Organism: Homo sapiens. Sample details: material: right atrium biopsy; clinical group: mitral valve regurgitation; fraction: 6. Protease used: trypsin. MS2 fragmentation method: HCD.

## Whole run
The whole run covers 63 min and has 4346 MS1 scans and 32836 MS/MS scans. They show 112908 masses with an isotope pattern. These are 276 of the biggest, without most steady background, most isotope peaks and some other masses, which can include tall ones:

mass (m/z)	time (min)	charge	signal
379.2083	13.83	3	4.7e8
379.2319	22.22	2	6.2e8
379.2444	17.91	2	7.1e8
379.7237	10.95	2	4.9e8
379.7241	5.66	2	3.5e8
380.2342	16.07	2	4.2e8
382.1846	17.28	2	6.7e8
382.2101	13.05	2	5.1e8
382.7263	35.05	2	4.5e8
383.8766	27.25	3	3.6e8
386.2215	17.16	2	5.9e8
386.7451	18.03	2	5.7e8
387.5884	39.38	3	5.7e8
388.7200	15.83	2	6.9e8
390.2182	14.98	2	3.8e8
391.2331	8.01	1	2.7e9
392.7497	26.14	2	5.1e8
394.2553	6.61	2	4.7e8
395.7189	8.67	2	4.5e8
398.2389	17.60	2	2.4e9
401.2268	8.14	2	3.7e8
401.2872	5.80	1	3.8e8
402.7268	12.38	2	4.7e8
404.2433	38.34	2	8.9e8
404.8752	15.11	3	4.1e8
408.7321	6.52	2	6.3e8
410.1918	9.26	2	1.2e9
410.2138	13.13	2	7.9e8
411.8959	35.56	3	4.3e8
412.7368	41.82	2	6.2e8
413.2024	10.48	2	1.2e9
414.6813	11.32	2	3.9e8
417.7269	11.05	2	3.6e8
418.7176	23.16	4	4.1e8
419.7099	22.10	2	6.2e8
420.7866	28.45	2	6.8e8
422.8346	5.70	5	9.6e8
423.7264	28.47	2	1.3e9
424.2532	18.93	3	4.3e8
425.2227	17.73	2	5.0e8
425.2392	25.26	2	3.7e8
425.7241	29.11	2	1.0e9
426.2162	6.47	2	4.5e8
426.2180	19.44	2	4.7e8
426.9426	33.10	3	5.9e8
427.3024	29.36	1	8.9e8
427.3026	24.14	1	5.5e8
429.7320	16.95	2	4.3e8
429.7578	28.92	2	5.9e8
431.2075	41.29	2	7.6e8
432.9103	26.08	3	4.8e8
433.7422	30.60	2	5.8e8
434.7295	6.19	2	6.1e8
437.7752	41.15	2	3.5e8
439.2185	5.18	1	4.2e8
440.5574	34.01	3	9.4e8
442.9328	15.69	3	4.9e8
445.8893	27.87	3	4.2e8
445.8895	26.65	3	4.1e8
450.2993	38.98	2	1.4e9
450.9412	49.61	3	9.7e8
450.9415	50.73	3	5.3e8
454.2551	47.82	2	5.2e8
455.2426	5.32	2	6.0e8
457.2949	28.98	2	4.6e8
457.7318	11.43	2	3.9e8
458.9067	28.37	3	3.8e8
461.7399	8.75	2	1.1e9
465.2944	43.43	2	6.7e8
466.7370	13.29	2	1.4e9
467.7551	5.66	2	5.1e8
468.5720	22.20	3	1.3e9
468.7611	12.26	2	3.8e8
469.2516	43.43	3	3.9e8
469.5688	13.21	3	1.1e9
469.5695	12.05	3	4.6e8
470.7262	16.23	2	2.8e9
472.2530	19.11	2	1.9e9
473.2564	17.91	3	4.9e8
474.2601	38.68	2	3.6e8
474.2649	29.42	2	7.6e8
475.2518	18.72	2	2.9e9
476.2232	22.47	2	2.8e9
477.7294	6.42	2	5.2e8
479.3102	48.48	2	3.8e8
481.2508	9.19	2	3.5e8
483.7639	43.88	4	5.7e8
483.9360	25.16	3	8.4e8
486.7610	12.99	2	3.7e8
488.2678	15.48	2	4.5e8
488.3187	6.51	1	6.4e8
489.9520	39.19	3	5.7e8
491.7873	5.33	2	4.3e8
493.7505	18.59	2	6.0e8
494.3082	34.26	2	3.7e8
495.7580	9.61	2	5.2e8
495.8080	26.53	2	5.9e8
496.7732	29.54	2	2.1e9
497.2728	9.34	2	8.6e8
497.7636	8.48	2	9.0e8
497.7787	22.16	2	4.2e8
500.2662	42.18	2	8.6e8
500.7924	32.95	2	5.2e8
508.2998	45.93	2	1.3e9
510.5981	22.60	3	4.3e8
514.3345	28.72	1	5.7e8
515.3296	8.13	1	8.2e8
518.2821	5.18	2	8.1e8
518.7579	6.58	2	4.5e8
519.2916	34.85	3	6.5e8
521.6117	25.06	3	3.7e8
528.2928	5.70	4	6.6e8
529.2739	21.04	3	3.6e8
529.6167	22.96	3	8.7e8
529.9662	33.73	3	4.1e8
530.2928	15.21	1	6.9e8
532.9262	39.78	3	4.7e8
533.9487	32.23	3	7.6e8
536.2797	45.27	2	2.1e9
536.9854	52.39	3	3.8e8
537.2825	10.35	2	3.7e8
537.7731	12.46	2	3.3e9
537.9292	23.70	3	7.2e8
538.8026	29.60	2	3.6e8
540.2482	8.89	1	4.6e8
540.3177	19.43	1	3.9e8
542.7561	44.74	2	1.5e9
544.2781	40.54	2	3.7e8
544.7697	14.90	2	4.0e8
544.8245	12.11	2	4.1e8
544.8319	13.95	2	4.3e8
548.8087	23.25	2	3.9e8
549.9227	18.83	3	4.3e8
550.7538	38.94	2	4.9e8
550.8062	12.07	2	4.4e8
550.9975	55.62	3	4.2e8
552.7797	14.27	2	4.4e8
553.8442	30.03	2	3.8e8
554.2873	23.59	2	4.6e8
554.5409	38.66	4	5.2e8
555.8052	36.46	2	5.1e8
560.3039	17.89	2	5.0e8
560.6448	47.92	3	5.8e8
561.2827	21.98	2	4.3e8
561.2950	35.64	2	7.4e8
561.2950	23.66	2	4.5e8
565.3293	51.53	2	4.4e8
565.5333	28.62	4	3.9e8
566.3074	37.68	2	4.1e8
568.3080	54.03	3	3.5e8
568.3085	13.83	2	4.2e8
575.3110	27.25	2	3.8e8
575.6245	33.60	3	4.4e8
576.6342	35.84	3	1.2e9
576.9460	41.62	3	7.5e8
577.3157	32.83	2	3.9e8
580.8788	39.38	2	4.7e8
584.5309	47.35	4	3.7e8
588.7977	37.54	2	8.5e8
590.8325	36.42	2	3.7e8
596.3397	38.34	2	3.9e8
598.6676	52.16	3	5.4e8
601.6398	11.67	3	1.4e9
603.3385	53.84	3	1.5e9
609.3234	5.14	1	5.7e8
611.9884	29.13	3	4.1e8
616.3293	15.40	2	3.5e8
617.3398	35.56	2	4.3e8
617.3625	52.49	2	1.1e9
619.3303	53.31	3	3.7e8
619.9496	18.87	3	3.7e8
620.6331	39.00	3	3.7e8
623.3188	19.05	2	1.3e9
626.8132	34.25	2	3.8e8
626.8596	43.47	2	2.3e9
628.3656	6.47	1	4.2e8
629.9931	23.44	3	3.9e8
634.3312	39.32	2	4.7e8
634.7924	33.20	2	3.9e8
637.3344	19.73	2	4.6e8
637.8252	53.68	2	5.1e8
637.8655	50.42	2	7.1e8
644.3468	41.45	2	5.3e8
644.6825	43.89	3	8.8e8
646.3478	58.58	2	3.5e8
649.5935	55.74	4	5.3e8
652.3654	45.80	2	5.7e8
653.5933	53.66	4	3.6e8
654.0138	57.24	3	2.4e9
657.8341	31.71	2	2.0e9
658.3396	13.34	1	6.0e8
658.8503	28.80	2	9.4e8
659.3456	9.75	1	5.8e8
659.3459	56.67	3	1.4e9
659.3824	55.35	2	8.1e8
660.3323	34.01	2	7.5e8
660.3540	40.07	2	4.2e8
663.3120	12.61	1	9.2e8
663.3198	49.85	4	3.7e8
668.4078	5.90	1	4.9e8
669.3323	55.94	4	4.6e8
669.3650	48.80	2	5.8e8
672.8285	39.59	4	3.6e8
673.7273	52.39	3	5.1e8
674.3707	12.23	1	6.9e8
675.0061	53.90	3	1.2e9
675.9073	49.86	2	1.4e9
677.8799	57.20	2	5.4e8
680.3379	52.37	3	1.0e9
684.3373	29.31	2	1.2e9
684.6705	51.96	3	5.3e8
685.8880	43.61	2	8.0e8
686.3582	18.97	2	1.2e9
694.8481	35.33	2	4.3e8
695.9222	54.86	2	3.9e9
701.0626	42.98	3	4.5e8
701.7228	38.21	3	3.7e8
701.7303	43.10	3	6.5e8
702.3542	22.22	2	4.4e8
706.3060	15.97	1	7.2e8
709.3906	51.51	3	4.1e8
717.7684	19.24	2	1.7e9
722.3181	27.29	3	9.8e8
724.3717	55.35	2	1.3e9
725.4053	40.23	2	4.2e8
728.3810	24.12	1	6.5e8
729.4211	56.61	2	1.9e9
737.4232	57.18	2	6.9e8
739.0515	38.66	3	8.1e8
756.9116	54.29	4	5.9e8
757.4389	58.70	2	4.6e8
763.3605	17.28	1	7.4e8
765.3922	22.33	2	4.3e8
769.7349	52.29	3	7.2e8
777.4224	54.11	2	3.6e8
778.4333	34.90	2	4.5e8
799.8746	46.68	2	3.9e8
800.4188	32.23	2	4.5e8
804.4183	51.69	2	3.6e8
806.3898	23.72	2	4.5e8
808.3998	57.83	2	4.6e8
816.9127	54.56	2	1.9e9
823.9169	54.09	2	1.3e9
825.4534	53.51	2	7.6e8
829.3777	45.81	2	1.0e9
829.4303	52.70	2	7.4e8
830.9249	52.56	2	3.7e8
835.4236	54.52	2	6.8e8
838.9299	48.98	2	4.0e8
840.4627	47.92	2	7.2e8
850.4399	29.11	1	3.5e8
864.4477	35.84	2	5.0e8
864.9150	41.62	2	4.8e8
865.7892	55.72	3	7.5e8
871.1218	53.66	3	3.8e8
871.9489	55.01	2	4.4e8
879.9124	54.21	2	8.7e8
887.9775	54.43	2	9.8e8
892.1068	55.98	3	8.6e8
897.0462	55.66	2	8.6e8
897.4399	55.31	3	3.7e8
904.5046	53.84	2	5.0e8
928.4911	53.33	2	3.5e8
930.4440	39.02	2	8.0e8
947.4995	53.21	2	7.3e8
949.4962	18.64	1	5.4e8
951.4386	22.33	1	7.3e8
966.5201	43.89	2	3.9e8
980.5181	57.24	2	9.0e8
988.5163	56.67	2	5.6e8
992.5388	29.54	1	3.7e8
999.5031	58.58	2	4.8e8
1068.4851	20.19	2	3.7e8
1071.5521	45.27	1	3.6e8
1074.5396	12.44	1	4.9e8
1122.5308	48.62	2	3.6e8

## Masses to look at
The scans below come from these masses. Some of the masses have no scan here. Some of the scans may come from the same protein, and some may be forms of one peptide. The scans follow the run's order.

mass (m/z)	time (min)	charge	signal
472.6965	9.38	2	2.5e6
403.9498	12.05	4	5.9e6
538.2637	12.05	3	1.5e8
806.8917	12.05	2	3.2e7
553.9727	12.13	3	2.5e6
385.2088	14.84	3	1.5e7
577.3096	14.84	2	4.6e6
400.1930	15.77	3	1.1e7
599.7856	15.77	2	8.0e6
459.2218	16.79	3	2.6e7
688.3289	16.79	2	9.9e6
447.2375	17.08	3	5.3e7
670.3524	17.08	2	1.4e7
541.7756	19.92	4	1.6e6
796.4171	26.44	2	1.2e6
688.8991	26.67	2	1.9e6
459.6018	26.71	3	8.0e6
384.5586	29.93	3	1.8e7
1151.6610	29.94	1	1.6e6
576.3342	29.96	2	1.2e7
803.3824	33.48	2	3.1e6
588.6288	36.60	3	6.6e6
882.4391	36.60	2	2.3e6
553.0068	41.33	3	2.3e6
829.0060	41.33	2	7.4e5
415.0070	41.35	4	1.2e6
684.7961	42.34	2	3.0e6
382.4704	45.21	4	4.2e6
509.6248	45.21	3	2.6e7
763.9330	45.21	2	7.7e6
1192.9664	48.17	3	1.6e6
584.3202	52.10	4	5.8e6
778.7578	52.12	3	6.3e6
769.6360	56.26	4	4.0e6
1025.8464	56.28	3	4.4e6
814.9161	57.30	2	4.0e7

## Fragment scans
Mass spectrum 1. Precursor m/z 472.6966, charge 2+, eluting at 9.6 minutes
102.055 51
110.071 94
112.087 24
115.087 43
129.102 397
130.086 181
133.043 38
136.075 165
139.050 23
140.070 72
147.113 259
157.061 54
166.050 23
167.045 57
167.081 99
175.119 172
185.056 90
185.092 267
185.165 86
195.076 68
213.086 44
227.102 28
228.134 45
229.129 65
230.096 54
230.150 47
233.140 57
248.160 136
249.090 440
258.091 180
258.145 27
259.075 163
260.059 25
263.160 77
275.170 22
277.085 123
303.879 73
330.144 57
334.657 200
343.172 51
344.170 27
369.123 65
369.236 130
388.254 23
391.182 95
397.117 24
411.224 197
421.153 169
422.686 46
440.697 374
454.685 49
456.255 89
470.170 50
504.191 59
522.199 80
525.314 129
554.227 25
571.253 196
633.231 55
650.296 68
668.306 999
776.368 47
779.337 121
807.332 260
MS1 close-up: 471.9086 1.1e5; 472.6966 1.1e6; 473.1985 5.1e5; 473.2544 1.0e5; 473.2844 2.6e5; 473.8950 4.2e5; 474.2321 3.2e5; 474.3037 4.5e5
ID: M[+15.9949]EPC[+57.0215]YTK
Match confidence: very strong
Close rivals: none
Annotated peaks:
668.306,y5
249.090,a2
129.102,y1-H2O
440.697,prec-CH4SO(2+)
147.113,y1
334.657,y5(2+)
411.224,y3
571.253,y4
130.086,y1-NH3
258.091,int PC[+57.0215]
421.153,int PC[+57.0215]Y
136.075,Y immonium
259.075,b2-H2O
248.160,y2
277.085,b2
779.337,y6-H2O
522.199,int PC[+57.0215]YT
650.296,y5-H2O
633.231,b5-CH4SO
230.096,int PC[+57.0215]-CO
102.055,E immonium
470.170,b4-CH4SO
230.150,y2-H2O
213.086,b2-CH4SO
133.043,C(cam) immonium
227.102,int EP
554.227,y4-NH3

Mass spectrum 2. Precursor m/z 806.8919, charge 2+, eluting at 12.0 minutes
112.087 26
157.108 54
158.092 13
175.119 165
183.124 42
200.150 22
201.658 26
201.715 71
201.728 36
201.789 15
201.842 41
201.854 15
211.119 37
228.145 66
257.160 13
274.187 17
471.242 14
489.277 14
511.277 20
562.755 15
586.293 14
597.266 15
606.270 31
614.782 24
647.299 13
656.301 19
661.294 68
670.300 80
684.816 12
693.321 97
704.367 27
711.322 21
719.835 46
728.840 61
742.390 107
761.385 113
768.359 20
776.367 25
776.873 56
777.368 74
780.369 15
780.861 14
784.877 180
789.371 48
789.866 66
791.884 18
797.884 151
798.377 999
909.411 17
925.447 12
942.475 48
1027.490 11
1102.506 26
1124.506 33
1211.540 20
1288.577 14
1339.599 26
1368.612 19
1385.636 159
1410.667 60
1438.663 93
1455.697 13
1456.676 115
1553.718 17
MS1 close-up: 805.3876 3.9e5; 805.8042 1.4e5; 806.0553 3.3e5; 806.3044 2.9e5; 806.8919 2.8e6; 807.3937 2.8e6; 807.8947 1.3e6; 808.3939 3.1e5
ID: RAPWC[+57.0215]HTTNSQVR
Match confidence: very strong
Close rivals: none
Annotated peaks:
798.377,prec-NH3(2+)
175.119,y1
1385.636,y11
797.884,prec-H2O(2+)
1456.676,y12
693.321,y11(2+)
1438.663,b12
670.300,b11(2+)
661.294,b11-H2O(2+)
228.145,b2
728.840,y12(2+)
1410.667,a12
157.108,y1-H2O
942.475,y8
719.835,b12(2+)
211.119,b2-NH3
1124.506,b9
606.270,b10(2+)
704.367,y6
1339.599,b11
1102.506,y9
112.087,R-NH3 immonium
200.150,a2
711.322,b12-NH3(2+)
1211.540,b10
511.277,b4
1368.612,y11-NH3
909.411,b7
274.187,y2
597.266,b10-H2O(2+)
562.755,b9(2+)
586.293,y5-NH3
489.277,y4
1288.577,y10
158.092,y1-NH3
257.160,y2-NH3
925.447,y8-NH3

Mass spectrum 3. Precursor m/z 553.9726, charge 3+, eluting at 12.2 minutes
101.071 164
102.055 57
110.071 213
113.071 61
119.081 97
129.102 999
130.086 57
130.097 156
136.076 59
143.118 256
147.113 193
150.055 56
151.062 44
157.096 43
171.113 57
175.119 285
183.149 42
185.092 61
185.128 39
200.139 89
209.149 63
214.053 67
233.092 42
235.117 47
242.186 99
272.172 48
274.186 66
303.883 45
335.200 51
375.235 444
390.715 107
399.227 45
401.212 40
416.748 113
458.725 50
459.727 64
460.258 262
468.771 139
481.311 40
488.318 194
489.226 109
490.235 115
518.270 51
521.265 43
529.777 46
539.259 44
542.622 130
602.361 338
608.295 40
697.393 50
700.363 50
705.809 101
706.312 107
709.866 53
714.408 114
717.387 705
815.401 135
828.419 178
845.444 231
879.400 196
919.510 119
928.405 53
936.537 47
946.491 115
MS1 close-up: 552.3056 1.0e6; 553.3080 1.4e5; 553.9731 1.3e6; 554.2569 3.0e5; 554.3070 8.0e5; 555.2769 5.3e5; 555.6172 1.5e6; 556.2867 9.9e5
ID: KLKESQTQDNITVR
Match confidence: very strong
Close rivals: none
Annotated peaks:
717.387,y6
375.235,y3
602.361,y5
175.119,y1
845.444,y7
488.318,y4
828.419,y7-NH3
101.071,Q immonium
946.491,y8
714.408,b6
242.186,b2
274.186,y2
102.055,E immonium
709.866,y12(2+)
700.363,y6-NH3
697.393,b6-NH3
529.777,b9(2+)
399.227,b7-H2O(2+)
521.265,b9-NH3(2+)
481.311,b4-H2O

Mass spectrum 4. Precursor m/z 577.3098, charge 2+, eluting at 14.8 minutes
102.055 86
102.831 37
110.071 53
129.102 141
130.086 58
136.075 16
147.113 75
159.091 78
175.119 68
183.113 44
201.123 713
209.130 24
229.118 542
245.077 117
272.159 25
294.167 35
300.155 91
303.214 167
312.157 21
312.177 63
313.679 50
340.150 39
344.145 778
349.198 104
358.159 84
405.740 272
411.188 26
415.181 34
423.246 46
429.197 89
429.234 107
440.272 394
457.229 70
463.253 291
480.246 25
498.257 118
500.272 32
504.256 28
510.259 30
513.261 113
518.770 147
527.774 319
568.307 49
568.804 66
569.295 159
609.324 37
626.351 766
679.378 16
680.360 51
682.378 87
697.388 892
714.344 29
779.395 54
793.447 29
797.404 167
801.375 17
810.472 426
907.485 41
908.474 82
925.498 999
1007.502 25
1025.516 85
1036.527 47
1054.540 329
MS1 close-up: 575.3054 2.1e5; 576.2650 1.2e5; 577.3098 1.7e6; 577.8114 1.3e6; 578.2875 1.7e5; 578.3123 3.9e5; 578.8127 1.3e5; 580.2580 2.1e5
ID: VEDLAWHRK
Match confidence: very strong
Close rivals: none
Annotated peaks:
925.498,y7
697.388,y5
344.145,b3
626.351,y4
201.123,a2
229.118,b2
810.472,y6
440.272,y3
1054.540,y8
527.774,y8(2+)
463.253,y7(2+)
405.740,y6(2+)
303.214,y2
518.770,y8-H2O(2+)
129.102,y1-H2O
245.077,int ED
429.234,a4
349.198,y5(2+)
300.155,int DLA
429.197,int EDLA
102.055,E immonium
358.159,int EDL
908.474,y7-NH3
159.091,W immonium
147.113,y1
457.229,b4
568.804,prec-H2O(2+)+i
130.086,y1-NH3
110.071,H immonium
680.360,y5-NH3
313.679,y4(2+)
568.307,prec-H2O(2+)
1036.527,y8-H2O
423.246,y3-NH3
907.485,y7-H2O
340.150,int EDL-H2O
609.324,y4-NH3
294.167,int HR
510.259,b5-H2O
714.344,b6
793.447,y6-NH3
504.256,b8(2+)
1007.502,b8
480.246,int WHR

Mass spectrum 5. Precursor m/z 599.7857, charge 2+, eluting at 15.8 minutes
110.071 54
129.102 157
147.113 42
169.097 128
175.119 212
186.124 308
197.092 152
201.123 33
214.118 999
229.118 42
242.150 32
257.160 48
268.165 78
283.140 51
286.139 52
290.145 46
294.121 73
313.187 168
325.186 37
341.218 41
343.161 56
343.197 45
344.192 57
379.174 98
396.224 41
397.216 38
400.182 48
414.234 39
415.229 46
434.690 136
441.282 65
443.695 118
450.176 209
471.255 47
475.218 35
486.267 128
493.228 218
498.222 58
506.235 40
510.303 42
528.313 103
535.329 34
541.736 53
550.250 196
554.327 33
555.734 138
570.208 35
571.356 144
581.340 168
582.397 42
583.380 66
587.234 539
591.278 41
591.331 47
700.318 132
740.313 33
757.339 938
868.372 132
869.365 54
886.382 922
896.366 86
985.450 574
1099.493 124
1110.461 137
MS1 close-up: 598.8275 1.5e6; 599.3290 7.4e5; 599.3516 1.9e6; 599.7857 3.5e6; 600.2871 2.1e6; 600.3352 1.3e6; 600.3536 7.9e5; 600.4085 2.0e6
ID: VNVEGIHC[+57.0215]DR
Match confidence: very strong
Close rivals: none
Annotated peaks:
214.118,b2
757.339,y6
886.382,y7
985.450,y8
587.234,y4
186.124,a2
493.228,y8(2+)
175.119,y1
450.176,y3
550.250,y9(2+)
313.187,b3
197.092,b2-NH3
434.690,y7-H2O(2+)
700.318,y5
868.372,y7-H2O
1099.493,y9
443.695,y7(2+)
379.174,y6(2+)
343.161,int NVE
110.071,H immonium
541.736,y9-NH3(2+)
286.139,int VEG
400.182,int NVEG
290.145,y2
229.118,int VE
570.208,y4-NH3
740.313,y6-NH3
201.123,int VE-CO

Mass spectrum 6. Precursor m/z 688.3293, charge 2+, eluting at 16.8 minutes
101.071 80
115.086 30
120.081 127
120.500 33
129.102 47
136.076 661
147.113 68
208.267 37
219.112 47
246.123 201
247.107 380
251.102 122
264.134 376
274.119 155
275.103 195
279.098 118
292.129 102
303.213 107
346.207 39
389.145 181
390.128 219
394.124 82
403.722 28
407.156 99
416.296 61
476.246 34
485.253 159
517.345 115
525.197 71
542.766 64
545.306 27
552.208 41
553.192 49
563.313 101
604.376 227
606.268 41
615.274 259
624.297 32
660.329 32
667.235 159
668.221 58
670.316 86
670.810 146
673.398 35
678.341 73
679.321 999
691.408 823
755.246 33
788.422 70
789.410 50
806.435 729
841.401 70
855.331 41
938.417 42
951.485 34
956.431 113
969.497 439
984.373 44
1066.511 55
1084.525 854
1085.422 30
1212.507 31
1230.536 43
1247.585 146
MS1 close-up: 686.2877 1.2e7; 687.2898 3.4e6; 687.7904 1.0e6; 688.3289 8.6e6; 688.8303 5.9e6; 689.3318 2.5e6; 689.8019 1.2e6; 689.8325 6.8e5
ID: QYDYDSSTIRK
Match confidence: very strong
Close rivals: none
Annotated peaks:
679.321,prec-H2O(2+)
1084.525,y9
691.408,y6
806.435,y7
136.076,Y immonium
969.497,y8
264.134,a2
615.274,b10(2+)
604.376,y5
390.128,b3-NH3
275.103,b2-NH3
389.145,b3-H2O
485.253,y8(2+)
667.235,b5-H2O
274.119,b2-H2O
1247.585,y10
251.102,int YD-CO
279.098,int YD
517.345,y4
303.213,y2
292.129,b2
407.156,b3
394.124,int DYD
101.071,a1
788.422,y7-H2O
147.113,y1
542.766,y9(2+)
416.296,y3
668.221,b5-NH3
1066.511,y9-H2O
789.410,y7-NH3
553.192,b4-NH3
129.102,y1-H2O
552.208,b4-H2O
606.268,b10-H2O(2+)
346.207,y6(2+)
673.398,y6-H2O
951.485,y8-H2O
476.246,y8-H2O(2+)
755.246,b6-NH3
624.297,y10(2+)
1212.507,b10-NH3
403.722,y7(2+)

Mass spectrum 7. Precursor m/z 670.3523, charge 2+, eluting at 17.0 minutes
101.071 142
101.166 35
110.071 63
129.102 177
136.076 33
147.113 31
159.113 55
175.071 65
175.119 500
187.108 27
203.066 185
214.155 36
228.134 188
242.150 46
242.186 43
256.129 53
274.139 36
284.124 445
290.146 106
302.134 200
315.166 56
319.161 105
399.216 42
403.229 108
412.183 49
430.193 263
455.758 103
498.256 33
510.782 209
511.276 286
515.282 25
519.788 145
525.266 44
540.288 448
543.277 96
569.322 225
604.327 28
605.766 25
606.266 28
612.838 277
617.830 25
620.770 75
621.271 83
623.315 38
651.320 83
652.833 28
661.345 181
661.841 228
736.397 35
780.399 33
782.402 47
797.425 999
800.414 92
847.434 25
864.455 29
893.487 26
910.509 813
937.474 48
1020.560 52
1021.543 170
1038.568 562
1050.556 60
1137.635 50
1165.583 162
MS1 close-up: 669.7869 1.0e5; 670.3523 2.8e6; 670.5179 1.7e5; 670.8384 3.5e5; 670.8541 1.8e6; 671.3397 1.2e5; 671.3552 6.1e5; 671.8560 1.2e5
ID: DSVQLKEHLDR
Match confidence: very strong
Close rivals: none
Annotated peaks:
797.425,y6
910.509,y7
1038.568,y8
175.119,y1
540.288,y4
284.124,b3-H2O
511.276,y8-NH3(2+)
612.838,y10(2+)
430.193,b4
661.841,prec-NH3(2+)
569.322,y9(2+)
510.782,y8-H2O(2+)
302.134,b3
228.134,int VQ
203.066,b2
661.345,prec-H2O(2+)
1021.543,y8-NH3
1165.583,b10
519.788,y8(2+)
101.071,Q immonium
403.229,y3
290.146,y2
455.758,y7(2+)
543.277,b5
800.414,b7
651.320,y5-H2O
175.071,a2
110.071,H immonium
1050.556,b9
315.166,int SVQ
159.113,int SV-CO
1020.560,y8-H2O
1137.635,y9
412.183,b4-H2O
937.474,b8
782.402,b7-H2O
242.150,int QL
525.266,b5-H2O
242.186,int LK
399.216,y6(2+)
214.155,int QL-CO
274.139,a3
780.399,y6-NH3
604.327,y10-NH3(2+)
187.108,int SV
893.487,y7-NH3
515.282,a5

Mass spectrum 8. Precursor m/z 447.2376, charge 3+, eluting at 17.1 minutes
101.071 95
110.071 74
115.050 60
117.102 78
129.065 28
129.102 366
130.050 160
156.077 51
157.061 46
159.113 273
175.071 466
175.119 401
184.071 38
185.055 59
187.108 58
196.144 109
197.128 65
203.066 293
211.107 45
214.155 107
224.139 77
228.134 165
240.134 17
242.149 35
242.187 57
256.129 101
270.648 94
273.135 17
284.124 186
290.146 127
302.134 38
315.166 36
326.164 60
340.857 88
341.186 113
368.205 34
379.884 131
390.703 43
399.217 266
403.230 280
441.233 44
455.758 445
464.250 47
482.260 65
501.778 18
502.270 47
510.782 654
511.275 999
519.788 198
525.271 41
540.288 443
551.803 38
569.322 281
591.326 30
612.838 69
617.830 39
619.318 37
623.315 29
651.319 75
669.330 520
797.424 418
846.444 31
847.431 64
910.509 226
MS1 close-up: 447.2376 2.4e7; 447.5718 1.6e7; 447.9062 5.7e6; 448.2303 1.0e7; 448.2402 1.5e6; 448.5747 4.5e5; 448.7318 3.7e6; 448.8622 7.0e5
Same neutral mass as scan 7, in a different charge state and at about the same time. Recurring here: scan 7's y4, y6, y6(2+), y7, y7(2+), y8(2+), y9(2+) and y10(2+).
ID: DSVQLKEHLDR
Match confidence: very strong
Close rivals: none
Annotated peaks:
511.275,y8-NH3(2+)
510.782,y8-H2O(2+)
669.330,y5
175.071,a2
455.758,y7(2+)
540.288,y4
797.424,y6
175.119,y1
203.066,b2
569.322,y9(2+)
403.230,y3
159.113,int SV-CO
399.217,y6(2+)
910.509,y7
519.788,y8(2+)
284.124,b3-H2O
228.134,int VQ
379.884,y9(3+)
290.146,y2
214.155,int QL-CO
101.071,Q immonium
270.648,y4(2+)
651.319,y5-H2O
110.071,H immonium
612.838,y10(2+)
326.164,y5-H2O(2+)
185.055,b2-H2O
187.108,int SV
242.187,int LK
441.233,prec-H2O(3+)
390.703,y6-NH3(2+)
525.271,b5-H2O
302.134,b3
315.166,int SVQ
242.149,int QL

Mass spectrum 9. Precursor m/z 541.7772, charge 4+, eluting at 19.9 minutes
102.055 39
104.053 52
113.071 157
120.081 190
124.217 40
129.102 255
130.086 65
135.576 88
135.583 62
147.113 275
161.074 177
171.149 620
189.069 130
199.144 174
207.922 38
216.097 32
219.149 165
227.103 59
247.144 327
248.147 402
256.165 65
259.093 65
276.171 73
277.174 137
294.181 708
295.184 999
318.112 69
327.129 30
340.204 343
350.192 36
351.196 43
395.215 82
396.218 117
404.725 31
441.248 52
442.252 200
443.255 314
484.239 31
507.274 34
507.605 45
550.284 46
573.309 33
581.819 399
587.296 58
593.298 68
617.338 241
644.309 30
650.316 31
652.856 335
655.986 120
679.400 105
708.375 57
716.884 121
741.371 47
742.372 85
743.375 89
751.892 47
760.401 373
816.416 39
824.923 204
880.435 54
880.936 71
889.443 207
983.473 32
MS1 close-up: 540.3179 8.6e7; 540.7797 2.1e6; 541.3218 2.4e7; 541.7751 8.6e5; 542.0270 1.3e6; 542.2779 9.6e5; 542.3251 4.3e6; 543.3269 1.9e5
ID: VVGMEESQAAPKEEPGPRPR
Match confidence: very strong
Close rivals: none
Annotated peaks:
171.149,a2
581.819,y10(2+)
760.401,y14(2+)
340.204,y6(2+)
652.856,y12(2+)
617.338,y11(2+)
889.443,y16(2+)
824.923,y15(2+)
161.074,int GM-CO
199.144,b2
189.069,int GM
716.884,y13(2+)
655.986,y18(3+)
679.400,y6
880.936,y16-NH3(2+)
318.112,int GME
593.298,y16(3+)
259.093,int EE
256.165,b3
227.103,int EP
708.375,y13-NH3(2+)
880.435,y16-H2O(2+)
104.053,M immonium
751.892,y14-NH3(2+)
550.284,y15(3+)
507.605,y14(3+)+i
102.055,E immonium
816.416,y15-NH3(2+)
507.274,y14(3+)
573.309,y10-NH3(2+)
216.097,int SQ
983.473,y18(2+)
404.725,y7(2+)
484.239,int PKEE

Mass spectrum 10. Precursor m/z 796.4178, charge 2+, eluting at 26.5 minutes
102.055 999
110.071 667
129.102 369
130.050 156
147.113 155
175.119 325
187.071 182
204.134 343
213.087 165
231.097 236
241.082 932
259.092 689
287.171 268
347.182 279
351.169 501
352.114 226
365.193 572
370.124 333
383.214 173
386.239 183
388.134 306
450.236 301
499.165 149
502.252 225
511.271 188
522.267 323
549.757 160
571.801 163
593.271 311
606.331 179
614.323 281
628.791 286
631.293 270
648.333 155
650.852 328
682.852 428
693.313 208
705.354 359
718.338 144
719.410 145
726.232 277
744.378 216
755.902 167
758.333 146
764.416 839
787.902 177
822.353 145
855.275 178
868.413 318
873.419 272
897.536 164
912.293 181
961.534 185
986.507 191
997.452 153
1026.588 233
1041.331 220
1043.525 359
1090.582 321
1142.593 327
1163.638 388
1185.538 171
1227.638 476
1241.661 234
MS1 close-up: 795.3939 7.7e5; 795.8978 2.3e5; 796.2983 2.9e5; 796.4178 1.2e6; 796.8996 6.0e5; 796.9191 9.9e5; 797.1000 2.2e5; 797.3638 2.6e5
ID: NLHHELELGVVM[+15.9949]GK
Match confidence: very strong
Close rivals: none
Annotated peaks:
102.055,E immonium
764.416,prec-CH4SO(2+)
110.071,H immonium
365.193,b3
351.169,y3
1227.638,y11
682.852,y12(2+)
1163.638,y11-CH4SO
129.102,y1-H2O
1043.525,b9
204.134,y2
650.852,y12-CH4SO(2+)
1142.593,b10
522.267,b9(2+)
1090.582,y10
450.236,y4
614.323,y11(2+)
347.182,b3-H2O
873.419,b7
631.293,b5
287.171,y3-CH4SO
1241.661,b11
1026.588,y10-CH4SO
502.252,b4
744.378,b6
986.507,b8
961.534,y9
386.239,y4-CH4SO
606.331,y6
787.902,prec-NH3(2+)
897.536,y9-CH4SO
571.801,b10(2+)
147.113,y1
719.410,y7

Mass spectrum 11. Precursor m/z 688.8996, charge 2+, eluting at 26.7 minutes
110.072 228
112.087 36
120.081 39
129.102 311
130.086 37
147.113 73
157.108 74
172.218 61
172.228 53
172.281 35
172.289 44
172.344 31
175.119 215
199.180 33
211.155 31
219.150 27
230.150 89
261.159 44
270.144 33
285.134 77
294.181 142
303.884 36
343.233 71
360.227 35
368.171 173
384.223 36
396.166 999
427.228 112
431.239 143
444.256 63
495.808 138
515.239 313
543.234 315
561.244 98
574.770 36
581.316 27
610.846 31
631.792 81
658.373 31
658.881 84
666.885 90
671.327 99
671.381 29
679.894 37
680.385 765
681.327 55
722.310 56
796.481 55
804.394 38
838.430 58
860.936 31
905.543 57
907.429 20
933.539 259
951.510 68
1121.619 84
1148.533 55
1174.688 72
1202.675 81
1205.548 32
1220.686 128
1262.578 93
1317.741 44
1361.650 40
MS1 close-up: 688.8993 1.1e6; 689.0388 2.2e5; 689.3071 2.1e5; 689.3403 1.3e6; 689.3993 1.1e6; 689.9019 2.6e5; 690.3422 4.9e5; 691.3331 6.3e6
ID: RVGIIAWHPTAR
Match confidence: very strong
Close rivals: none
Annotated peaks:
680.385,prec-NH3(2+)
933.539,b8
110.072,H immonium
175.119,y1
1220.686,y11
427.228,y4-NH3
1121.619,y10
1202.675,b11
157.108,y1-H2O
1174.688,a11
951.510,y8
444.256,y4
838.430,y7
905.543,a8
796.481,b7
679.894,prec-H2O(2+)
112.087,R-NH3 immonium
270.144,int PTA
610.846,y11(2+)
581.316,y5
Likely also present: TKIIFVVGGPGSGKGTQC[+57.0215]EK (3+, m/z 688.37): y1 147.113, b2 230.150, b3 343.233, y6 722.310, y8 907.429, y11 1148.533, y12 1205.548, y13 1262.578, y14 1361.650

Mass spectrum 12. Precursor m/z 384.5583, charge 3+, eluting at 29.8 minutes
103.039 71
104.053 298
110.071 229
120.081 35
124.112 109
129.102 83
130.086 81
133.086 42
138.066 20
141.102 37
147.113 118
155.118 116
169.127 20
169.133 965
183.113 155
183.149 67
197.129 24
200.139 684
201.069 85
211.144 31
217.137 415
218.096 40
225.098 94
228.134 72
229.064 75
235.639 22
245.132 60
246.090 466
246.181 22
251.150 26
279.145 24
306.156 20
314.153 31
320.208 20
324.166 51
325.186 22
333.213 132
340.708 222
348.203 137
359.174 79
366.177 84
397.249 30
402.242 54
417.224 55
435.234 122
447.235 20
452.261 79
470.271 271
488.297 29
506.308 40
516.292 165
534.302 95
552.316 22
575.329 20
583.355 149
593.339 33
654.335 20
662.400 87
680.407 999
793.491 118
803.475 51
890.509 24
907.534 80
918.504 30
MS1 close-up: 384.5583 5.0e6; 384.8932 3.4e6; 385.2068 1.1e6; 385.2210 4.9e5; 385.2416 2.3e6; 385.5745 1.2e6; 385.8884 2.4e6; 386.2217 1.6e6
ID: LMNLPLHSVK
Match confidence: very strong
Close rivals: none
Annotated peaks:
680.407,y6
200.139,int NL-CO
246.090,int MN
217.137,a2
104.053,M immonium
470.271,y4
110.071,H immonium
340.708,y6(2+)
583.355,y5
348.203,int PLH
333.213,y3
435.234,int PLHS
793.491,y7
147.113,y1
534.302,int PLHSV
225.098,int HS
662.400,y6-H2O
129.102,y1-H2O
130.086,y1-NH3
907.534,y8
359.174,b3
452.261,y4-H2O
228.134,int NL
183.149,int LP-CO
245.132,b2
324.166,int HSV
218.096,int MN-CO
211.144,int LP
397.249,y7(2+)
251.150,int LH
890.509,y8-NH3
235.639,y4(2+)
325.186,int NLP
246.181,y2
306.156,int HSV-H2O

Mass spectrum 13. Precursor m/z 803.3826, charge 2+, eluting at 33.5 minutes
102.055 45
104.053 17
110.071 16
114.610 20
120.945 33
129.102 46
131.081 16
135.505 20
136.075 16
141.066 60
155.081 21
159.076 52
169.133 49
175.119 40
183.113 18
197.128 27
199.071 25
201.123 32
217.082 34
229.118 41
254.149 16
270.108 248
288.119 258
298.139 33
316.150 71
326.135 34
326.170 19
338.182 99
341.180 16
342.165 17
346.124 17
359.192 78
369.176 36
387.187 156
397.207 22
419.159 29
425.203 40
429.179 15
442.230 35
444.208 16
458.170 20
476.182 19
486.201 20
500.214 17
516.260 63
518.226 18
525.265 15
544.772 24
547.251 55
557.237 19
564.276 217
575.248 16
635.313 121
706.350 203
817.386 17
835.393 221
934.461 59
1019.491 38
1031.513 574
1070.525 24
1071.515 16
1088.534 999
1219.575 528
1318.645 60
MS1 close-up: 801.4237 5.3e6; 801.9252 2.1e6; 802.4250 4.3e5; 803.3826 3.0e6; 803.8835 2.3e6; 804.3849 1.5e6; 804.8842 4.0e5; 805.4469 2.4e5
ID: ASEVMGPVEAAPEYR
Match confidence: very strong
Close rivals: none
Annotated peaks:
1088.534,y10
1031.513,y9
1219.575,y11
288.119,b3
270.108,b3-H2O
835.393,y7
564.276,y4
706.350,y6
387.187,b4
635.313,y5
338.182,y2
359.192,a4
316.150,int SEV
516.260,y9(2+)
141.066,b2-H2O
1318.645,y12
934.461,y8
547.251,y4-NH3
159.076,b2
169.133,int PV-CO
102.055,E immonium
229.118,int EV
175.119,y1
369.176,b4-H2O
217.082,int SE
298.139,int APE
201.123,int EV-CO
197.128,int PV
199.071,int SE-H2O
544.772,y10(2+)
1070.525,y10-H2O
397.207,int PVEA
155.081,int GP
557.237,b6-H2O
326.170,int PVE
518.226,b5
817.386,y7-H2O
500.214,b5-H2O
104.053,M immonium
1071.515,y10-NH3
136.075,Y immonium
575.248,b6
254.149,int GPV
131.081,a2

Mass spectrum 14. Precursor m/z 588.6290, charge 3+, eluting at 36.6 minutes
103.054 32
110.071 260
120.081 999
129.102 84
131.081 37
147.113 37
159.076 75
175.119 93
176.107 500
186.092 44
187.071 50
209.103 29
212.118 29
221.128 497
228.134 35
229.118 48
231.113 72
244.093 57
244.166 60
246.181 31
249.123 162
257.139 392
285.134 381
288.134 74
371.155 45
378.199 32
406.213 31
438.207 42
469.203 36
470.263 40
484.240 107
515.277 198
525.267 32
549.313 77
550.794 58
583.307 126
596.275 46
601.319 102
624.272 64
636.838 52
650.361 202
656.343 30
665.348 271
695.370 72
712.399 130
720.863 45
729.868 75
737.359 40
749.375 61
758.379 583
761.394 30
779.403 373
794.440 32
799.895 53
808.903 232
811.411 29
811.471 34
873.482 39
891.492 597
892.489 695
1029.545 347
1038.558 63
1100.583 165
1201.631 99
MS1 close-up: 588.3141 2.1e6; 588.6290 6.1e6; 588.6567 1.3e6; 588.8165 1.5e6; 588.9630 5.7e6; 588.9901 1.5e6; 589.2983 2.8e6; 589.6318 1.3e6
ID: FTGEGATAHLETGGFIR
Match confidence: very strong
Close rivals: none
Annotated peaks:
120.081,F immonium
892.489,y8
758.379,y15(2+)
221.128,a2
779.403,y7
1029.545,y9
665.348,y13(2+)
110.071,H immonium
808.903,y16(2+)
650.361,y6
515.277,y9(2+)
1100.583,y10
249.123,b2
601.319,y11(2+)
1201.631,y11
175.119,y1
549.313,y5
159.076,int TG
729.868,y14(2+)
288.134,b3-H2O
231.113,b2-H2O
749.375,y15-H2O(2+)
550.794,y10(2+)
244.093,int GEG
799.895,y16-H2O(2+)
636.838,y12(2+)
187.071,int GE
720.863,y14-H2O(2+)
131.081,int TG-CO
761.394,y7-H2O
656.343,y13-H2O(2+)
209.103,int AH

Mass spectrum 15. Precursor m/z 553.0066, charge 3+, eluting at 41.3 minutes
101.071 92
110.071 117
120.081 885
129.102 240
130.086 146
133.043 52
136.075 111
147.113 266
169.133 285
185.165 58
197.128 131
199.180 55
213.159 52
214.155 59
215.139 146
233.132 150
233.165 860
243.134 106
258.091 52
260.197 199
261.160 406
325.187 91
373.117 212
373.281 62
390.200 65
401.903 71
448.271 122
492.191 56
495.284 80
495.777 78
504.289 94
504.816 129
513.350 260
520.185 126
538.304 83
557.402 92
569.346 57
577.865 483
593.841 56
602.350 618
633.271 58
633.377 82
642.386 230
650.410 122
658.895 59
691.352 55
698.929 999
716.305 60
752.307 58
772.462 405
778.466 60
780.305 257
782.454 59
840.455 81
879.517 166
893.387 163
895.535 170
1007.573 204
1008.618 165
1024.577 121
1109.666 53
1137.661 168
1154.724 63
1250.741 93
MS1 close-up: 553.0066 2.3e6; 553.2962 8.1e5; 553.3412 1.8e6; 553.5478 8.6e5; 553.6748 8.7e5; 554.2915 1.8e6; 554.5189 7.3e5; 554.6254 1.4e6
ID: LFLEPTRKDIALLK
Match confidence: very strong
Close rivals: none
Annotated peaks:
698.929,y12(2+)
120.081,F immonium
233.165,a2
577.865,y10(2+)
261.160,b2
772.462,y13(2+)
147.113,y1
129.102,y1-H2O
642.386,y11(2+)
260.197,y2
215.139,int LE-CO
130.086,y1-NH3
243.134,int LE
557.402,y5
633.377,y11-H2O(2+)
840.455,b7-NH3
390.200,int FLE
1154.724,y10
373.281,y3
Likely also present: M[+15.9949]IPC[+57.0215]DFLIPVQTQHPIRK (4+, m/z 553.05): y4 513.350, y5 650.410, y6 778.466, b6 780.305, y7 879.517, b7 893.387, y8 1007.573

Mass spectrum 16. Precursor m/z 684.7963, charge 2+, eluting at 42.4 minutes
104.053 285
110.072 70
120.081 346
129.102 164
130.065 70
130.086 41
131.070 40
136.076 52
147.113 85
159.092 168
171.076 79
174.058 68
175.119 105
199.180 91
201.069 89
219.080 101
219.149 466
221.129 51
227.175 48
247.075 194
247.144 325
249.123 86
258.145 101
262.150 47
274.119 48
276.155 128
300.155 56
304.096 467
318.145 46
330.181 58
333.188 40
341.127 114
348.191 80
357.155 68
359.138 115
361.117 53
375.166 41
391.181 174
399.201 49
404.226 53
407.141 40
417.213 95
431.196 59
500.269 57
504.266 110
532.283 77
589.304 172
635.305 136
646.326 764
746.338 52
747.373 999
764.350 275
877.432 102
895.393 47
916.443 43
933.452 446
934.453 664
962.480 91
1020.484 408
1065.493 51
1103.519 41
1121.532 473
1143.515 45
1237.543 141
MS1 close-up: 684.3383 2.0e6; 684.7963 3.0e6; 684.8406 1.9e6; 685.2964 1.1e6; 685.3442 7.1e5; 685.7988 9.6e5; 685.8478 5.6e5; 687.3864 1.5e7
ID: MDGMGIEMIDEK
Match confidence: very strong
Close rivals: none
Annotated peaks:
934.453,y8
304.096,b3
104.053,M immonium
764.350,y6
247.075,b2
391.181,y3
129.102,y1-H2O
1237.543,y11
635.305,y5
276.155,y2
504.266,y4
877.432,y7
219.080,a2
258.145,y2-H2O
147.113,y1
431.196,int MGIE
300.155,int GIE
361.117,int DGMG
746.338,y6-H2O
1065.493,y9
916.443,y8-H2O
130.086,y1-NH3

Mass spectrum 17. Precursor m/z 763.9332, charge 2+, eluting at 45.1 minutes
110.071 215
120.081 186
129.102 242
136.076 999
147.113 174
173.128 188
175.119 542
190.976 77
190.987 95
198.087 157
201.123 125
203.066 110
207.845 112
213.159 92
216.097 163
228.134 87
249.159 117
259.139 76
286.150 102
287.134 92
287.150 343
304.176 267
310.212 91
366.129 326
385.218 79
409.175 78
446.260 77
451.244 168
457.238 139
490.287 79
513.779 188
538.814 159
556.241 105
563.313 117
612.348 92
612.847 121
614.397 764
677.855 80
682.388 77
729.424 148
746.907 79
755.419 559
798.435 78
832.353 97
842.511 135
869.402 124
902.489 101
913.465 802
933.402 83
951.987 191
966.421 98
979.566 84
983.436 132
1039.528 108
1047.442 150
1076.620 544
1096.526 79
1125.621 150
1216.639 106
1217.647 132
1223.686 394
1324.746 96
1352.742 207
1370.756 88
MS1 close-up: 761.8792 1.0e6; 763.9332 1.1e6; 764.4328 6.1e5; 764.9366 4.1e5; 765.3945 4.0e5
ID: FRFPHIDLVVQR
Match confidence: very strong
Close rivals: none
Annotated peaks:
913.465,b7
614.397,y5
755.419,prec-NH3(2+)
1076.620,y9
175.119,y1
1223.686,y10
287.150,b2-NH3
304.176,b2
110.071,H immonium
1352.742,b11
513.779,b8(2+)
120.081,F immonium
451.244,b3
538.814,y9(2+)
1125.621,b9
729.424,y6
457.238,b7(2+)
842.511,y7
612.847,b10(2+)
563.313,b9(2+)
286.150,y2-NH3
1324.746,a11
213.159,int LV
612.348,y10(2+)
228.134,int VQ
979.566,y8
385.218,y3-NH3
490.287,y8(2+)
798.435,b6

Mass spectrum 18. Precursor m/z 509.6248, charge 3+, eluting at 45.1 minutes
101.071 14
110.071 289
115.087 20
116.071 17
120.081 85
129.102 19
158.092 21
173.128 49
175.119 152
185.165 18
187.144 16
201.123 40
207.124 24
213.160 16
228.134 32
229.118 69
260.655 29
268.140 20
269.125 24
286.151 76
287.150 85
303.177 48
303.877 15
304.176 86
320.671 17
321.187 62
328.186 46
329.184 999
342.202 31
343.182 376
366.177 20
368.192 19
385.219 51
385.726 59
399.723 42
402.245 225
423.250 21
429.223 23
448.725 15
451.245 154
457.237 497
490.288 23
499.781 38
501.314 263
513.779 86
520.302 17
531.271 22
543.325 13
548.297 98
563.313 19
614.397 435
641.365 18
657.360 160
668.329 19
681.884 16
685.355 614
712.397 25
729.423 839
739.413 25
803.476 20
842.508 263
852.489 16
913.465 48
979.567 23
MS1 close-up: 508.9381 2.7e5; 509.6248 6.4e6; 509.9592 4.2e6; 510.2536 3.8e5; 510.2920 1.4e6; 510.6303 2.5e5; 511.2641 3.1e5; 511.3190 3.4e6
Same neutral mass as scan 17, in a different charge state and at about the same time. Shared peaks include scan 17's b8(2+), b9(2+), y1, y5, y6, y7, y8 and y8(2+).
ID: FRFPHIDLVVQR
Match confidence: very strong
Close rivals: none
Annotated peaks:
729.423,y6
685.355,b5
457.237,b7(2+)
614.397,y5
343.182,b5(2+)
110.071,H immonium
501.314,y4
842.508,y7
402.245,y3
657.360,a5
451.245,b3
175.119,y1
548.297,b4
304.176,b2
513.779,b8(2+)
120.081,F immonium
287.150,b2-NH3
286.151,y2-NH3
229.118,int ID
385.219,y3-NH3
913.465,b7
303.177,y2
328.186,int DLV
399.723,b6(2+)
201.123,int ID-CO
228.134,int VQ
342.202,int IDL
712.397,y6-NH3
979.567,y8
490.288,y8(2+)
531.271,b4-NH3
158.092,y1-NH3
423.250,a3
366.177,int HID
668.329,b5-NH3
563.313,b9(2+)
185.165,int LV-CO
520.302,a4
213.160,int LV
681.884,y11-NH3(2+)
448.725,b7-NH3(2+)
101.071,Q immonium

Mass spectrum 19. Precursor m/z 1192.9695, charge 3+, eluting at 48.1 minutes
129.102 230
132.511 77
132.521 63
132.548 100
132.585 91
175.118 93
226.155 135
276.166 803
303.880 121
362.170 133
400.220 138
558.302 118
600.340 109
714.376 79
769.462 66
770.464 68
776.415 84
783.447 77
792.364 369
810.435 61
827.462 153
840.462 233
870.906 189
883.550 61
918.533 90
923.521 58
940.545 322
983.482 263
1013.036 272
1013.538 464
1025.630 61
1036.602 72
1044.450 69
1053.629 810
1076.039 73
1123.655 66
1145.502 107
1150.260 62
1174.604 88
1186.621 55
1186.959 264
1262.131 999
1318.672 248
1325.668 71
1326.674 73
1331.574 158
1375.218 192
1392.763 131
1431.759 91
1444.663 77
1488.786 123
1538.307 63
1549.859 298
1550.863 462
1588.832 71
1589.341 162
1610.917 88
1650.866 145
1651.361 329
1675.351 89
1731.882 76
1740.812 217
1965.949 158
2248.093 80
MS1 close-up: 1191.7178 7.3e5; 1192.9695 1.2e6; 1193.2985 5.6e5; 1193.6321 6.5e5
ID: not identified

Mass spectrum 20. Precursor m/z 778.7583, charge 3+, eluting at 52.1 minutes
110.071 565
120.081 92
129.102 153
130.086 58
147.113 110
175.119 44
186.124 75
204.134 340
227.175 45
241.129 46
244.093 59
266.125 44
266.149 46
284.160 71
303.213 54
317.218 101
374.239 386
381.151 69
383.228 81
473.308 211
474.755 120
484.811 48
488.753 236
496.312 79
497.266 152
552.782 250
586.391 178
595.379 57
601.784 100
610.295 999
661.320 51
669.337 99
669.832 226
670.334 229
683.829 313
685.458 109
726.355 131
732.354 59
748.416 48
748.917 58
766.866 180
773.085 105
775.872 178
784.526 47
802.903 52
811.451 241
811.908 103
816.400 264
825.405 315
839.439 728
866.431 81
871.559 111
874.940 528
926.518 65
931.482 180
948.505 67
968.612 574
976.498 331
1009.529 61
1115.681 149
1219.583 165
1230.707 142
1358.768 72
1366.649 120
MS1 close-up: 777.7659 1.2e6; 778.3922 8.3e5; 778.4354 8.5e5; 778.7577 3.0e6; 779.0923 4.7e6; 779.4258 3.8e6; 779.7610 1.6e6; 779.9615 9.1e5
ID: TRTFYGLHQDFPSVVLVGLGK
Match confidence: very strong
Close rivals: none
Annotated peaks:
610.295,b10(2+)
839.439,b7
968.612,y10
110.071,H immonium
874.940,b15(2+)
374.239,y4
204.134,y2
976.498,b8
825.405,b14(2+)
683.829,b11(2+)
816.400,b14-H2O(2+)
552.782,b9(2+)
488.753,b8(2+)
473.308,y5
766.866,b13-H2O(2+)
931.482,b16(2+)
586.391,y6
775.872,b13(2+)
1219.583,b10
129.102,y1-H2O
1115.681,y11
1230.707,y12
726.355,b6
1366.649,b11
871.559,y9
147.113,y1
685.458,y7
773.085,prec-NH3(3+)
317.218,y3
601.784,b10-NH3(2+)
669.337,b5
120.081,F immonium
383.228,int PSVV
866.431,b15-NH3(2+)
496.312,int PSVVL
186.124,y2-H2O
1358.768,y13
284.160,int PSV
381.151,int HQD
948.505,a8
1009.529,b18(2+)
244.093,int QD
732.354,b12(2+)
130.086,y1-NH3
748.917,y14(2+)+i
595.379,int PSVVLV
748.416,y14(2+)
484.811,y10(2+)
784.526,y8
241.129,b2-NH3
266.149,int PSV-H2O
266.125,int HQ

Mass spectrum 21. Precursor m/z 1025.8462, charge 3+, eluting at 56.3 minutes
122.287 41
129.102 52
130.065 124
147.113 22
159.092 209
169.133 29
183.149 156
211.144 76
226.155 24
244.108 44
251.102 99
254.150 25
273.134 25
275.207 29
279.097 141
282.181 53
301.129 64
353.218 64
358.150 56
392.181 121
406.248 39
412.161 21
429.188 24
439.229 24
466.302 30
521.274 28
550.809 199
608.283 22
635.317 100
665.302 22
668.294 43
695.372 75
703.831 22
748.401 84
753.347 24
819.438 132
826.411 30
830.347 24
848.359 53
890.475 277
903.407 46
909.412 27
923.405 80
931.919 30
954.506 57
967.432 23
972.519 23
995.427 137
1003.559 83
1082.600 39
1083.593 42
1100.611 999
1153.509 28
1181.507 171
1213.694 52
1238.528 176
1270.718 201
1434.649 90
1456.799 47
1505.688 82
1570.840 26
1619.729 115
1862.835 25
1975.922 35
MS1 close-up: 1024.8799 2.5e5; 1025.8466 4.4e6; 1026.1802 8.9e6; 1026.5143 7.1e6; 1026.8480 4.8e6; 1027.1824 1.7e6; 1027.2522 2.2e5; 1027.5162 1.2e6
ID: DYLMSTHFWGPVANWGLPIAAINDMKK
Match confidence: very strong
Close rivals: none
Annotated peaks:
1100.611,y10
890.475,y8
159.092,W immonium
1270.718,y12
550.809,y10(2+)
1238.528,b10
1181.507,b9
183.149,int LP-CO
279.097,b2
995.427,b8
819.438,y7
392.181,b3
1619.729,b14
635.317,y5
251.102,a2
1434.649,b12
748.401,y6
1003.559,y9
1505.688,b13
923.405,b16-NH3(2+)
211.144,int LP
301.129,int NW
353.218,int PIAA
358.150,int NWG
848.359,b7
282.181,int PIA
129.102,y1-H2O
1213.694,y11
1456.799,y13
903.407,b15(2+)
244.108,int WG
668.294,b11(2+)
1083.593,y10-NH3
406.248,y3
1082.600,y10-H2O
1975.922,b17
466.302,int PIAAI
931.919,b16(2+)
275.207,y2
521.274,y4
1153.509,a9
1570.840,y14
273.134,int NW-CO
254.150,int GPV
1862.835,b16
753.347,b13(2+)
429.188,int ANWG
830.347,b7-H2O
967.432,a8
147.113,y1

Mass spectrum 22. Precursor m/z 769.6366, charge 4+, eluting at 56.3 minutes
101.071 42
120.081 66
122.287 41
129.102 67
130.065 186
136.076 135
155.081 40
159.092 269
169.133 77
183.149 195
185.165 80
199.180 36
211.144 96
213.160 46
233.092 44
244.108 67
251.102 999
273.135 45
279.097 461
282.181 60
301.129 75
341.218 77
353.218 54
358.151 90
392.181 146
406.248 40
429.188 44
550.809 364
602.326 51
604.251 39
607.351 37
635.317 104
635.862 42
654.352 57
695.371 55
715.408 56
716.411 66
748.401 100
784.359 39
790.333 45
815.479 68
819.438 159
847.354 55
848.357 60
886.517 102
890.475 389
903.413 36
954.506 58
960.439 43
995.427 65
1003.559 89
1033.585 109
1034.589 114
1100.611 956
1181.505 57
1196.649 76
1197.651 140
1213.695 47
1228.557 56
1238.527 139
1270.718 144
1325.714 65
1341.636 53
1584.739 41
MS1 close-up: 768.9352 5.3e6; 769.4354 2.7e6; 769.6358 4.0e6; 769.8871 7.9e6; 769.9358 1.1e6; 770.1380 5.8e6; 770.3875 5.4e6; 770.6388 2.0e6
Same neutral mass as scan 21, in a different charge state and at about the same time. The peaks in common include that scan's y6, y7, y8, y9, y10, y10(2+), y11 and y12.
ID: DYLMSTHFWGPVANWGLPIAAINDMKK
Match confidence: very strong
Close rivals: none
Annotated peaks:
251.102,a2
1100.611,y10
279.097,b2
890.475,y8
550.809,y10(2+)
159.092,W immonium
183.149,int LP-CO
819.438,y7
392.181,b3
1270.718,y12
1238.527,b10
136.076,Y immonium
635.317,y5
748.401,y6
211.144,int LP
358.151,int NWG
1003.559,y9
301.129,int NW
129.102,y1-H2O
244.108,int WG
120.081,F immonium
995.427,b8
282.181,int PIA
848.357,b7
1181.505,b9
353.218,int PIAA
1213.695,y11
273.135,int NW-CO
429.188,int ANWG
635.862,y12(2+)
406.248,y3
155.081,int GP
607.351,y11(2+)
903.413,b15(2+)

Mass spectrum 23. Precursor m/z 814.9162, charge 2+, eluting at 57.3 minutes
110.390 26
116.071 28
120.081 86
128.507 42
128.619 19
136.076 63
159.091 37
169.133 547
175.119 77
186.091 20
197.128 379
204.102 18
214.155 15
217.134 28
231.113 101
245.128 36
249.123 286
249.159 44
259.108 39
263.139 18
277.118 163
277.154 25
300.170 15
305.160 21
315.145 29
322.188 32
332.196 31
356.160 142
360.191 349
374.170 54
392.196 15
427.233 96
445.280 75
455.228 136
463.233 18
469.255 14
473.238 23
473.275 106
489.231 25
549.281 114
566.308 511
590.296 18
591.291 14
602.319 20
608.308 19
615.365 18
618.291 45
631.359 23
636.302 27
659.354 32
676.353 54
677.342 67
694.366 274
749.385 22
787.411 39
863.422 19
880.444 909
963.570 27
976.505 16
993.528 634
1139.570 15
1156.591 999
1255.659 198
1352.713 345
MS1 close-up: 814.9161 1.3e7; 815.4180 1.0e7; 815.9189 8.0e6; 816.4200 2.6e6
ID: EFPVYLWQPFFR
Match confidence: very strong
Close rivals: none
Annotated peaks:
1156.591,y8
880.444,y6
993.528,y7
169.133,int PV-CO
566.308,y4
197.128,int PV
360.191,int PVY
1352.713,y10
249.123,a2
694.366,y5
1255.659,y9
277.118,b2
356.160,b3-H2O
455.228,b4-H2O
549.281,y4-NH3
473.275,int PVYL
120.081,F immonium
175.119,y1
677.342,y5-NH3
136.076,Y immonium
374.170,b3
618.291,b5-H2O
249.159,int YL-CO
787.411,int PVYLWQ
259.108,b2-H2O
159.091,W immonium
245.128,int FP
659.354,int PVYLW
322.188,y2
315.145,int WQ
217.134,int FP-CO
636.302,b5
277.154,int YL
473.238,b4
749.385,b6
305.160,y2-NH3
608.308,a5
863.422,y6-NH3
463.233,int YLW
263.139,int VY
976.505,y7-NH3
300.170,int LW
392.196,int PFF
1139.570,y8-NH3
469.255,y3
591.291,int YLWQ

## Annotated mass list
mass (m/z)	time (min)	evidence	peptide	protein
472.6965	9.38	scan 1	M[+15.9949]EPC[+57.0215]YTK	NIBAN1
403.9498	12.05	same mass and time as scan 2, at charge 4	RAPWC[+57.0215]HTTNSQVR	PLG
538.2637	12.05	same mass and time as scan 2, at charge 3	RAPWC[+57.0215]HTTNSQVR	PLG
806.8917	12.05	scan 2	RAPWC[+57.0215]HTTNSQVR	PLG
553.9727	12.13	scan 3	KLKESQTQDNITVR	UPF1
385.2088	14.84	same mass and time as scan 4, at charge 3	VEDLAWHRK	LMCD1
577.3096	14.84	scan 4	VEDLAWHRK	LMCD1
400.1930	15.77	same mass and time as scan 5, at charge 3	VNVEGIHC[+57.0215]DR	LAMA2
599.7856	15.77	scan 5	VNVEGIHC[+57.0215]DR	LAMA2
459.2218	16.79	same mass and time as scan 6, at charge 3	QYDYDSSTIRK	NIBAN1
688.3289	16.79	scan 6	QYDYDSSTIRK	NIBAN1
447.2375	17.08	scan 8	DSVQLKEHLDR	NIBAN1
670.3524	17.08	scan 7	DSVQLKEHLDR	NIBAN1
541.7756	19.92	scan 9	VVGMEESQAAPKEEPGPRPR	SSH3
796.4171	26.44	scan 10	NLHHELELGVVM[+15.9949]GK	FAHD1
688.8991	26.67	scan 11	RVGIIAWHPTAR	CORO1B
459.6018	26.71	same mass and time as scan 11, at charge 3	RVGIIAWHPTAR	CORO1B
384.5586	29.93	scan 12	LMNLPLHSVK	NIBAN1
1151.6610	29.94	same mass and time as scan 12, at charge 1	LMNLPLHSVK	NIBAN1
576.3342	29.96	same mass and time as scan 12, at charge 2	LMNLPLHSVK	NIBAN1
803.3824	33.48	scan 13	ASEVMGPVEAAPEYR	PRPF31
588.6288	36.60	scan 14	FTGEGATAHLETGGFIR	CHDH
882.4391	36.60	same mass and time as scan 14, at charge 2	FTGEGATAHLETGGFIR	CHDH
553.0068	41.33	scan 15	LFLEPTRKDIALLK	PLG
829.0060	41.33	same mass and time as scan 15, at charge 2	LFLEPTRKDIALLK	PLG
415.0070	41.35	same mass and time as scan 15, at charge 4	LFLEPTRKDIALLK	PLG
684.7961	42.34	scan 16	MDGMGIEMIDEK	LAMA2
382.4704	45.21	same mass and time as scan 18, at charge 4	FRFPHIDLVVQR	NIBAN1
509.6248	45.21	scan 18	FRFPHIDLVVQR	NIBAN1
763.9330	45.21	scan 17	FRFPHIDLVVQR	NIBAN1
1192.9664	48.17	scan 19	no label	-
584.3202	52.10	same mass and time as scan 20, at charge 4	TRTFYGLHQDFPSVVLVGLGK	LAP3
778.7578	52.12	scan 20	TRTFYGLHQDFPSVVLVGLGK	LAP3
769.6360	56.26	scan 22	DYLMSTHFWGPVANWGLPIAAINDMKK	MPC1
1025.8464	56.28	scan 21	DYLMSTHFWGPVANWGLPIAAINDMKK	MPC1
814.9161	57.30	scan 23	EFPVYLWQPFFR	NIBAN1

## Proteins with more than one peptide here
- Scans 1, 6, 7, 8, 12, 17, 18 and 23: 6 peptides of Protein Niban 1 (NIBAN1, Q9BZQ8). These scans cover residues 161-172, 385-412, 427-438 and 483-493 of its 928 residues.
- Scans 2 and 15: 2 peptides of Plasminogen (PLG, P00747). These scans cover residues 331-343 and 657-670 of its 810 residues.
- Scans 5 and 16: 2 peptides of Laminin subunit alpha-2 (LAMA2, P24043). These scans cover residues 1138-1147 and 2985-2996 of its 3122 residues.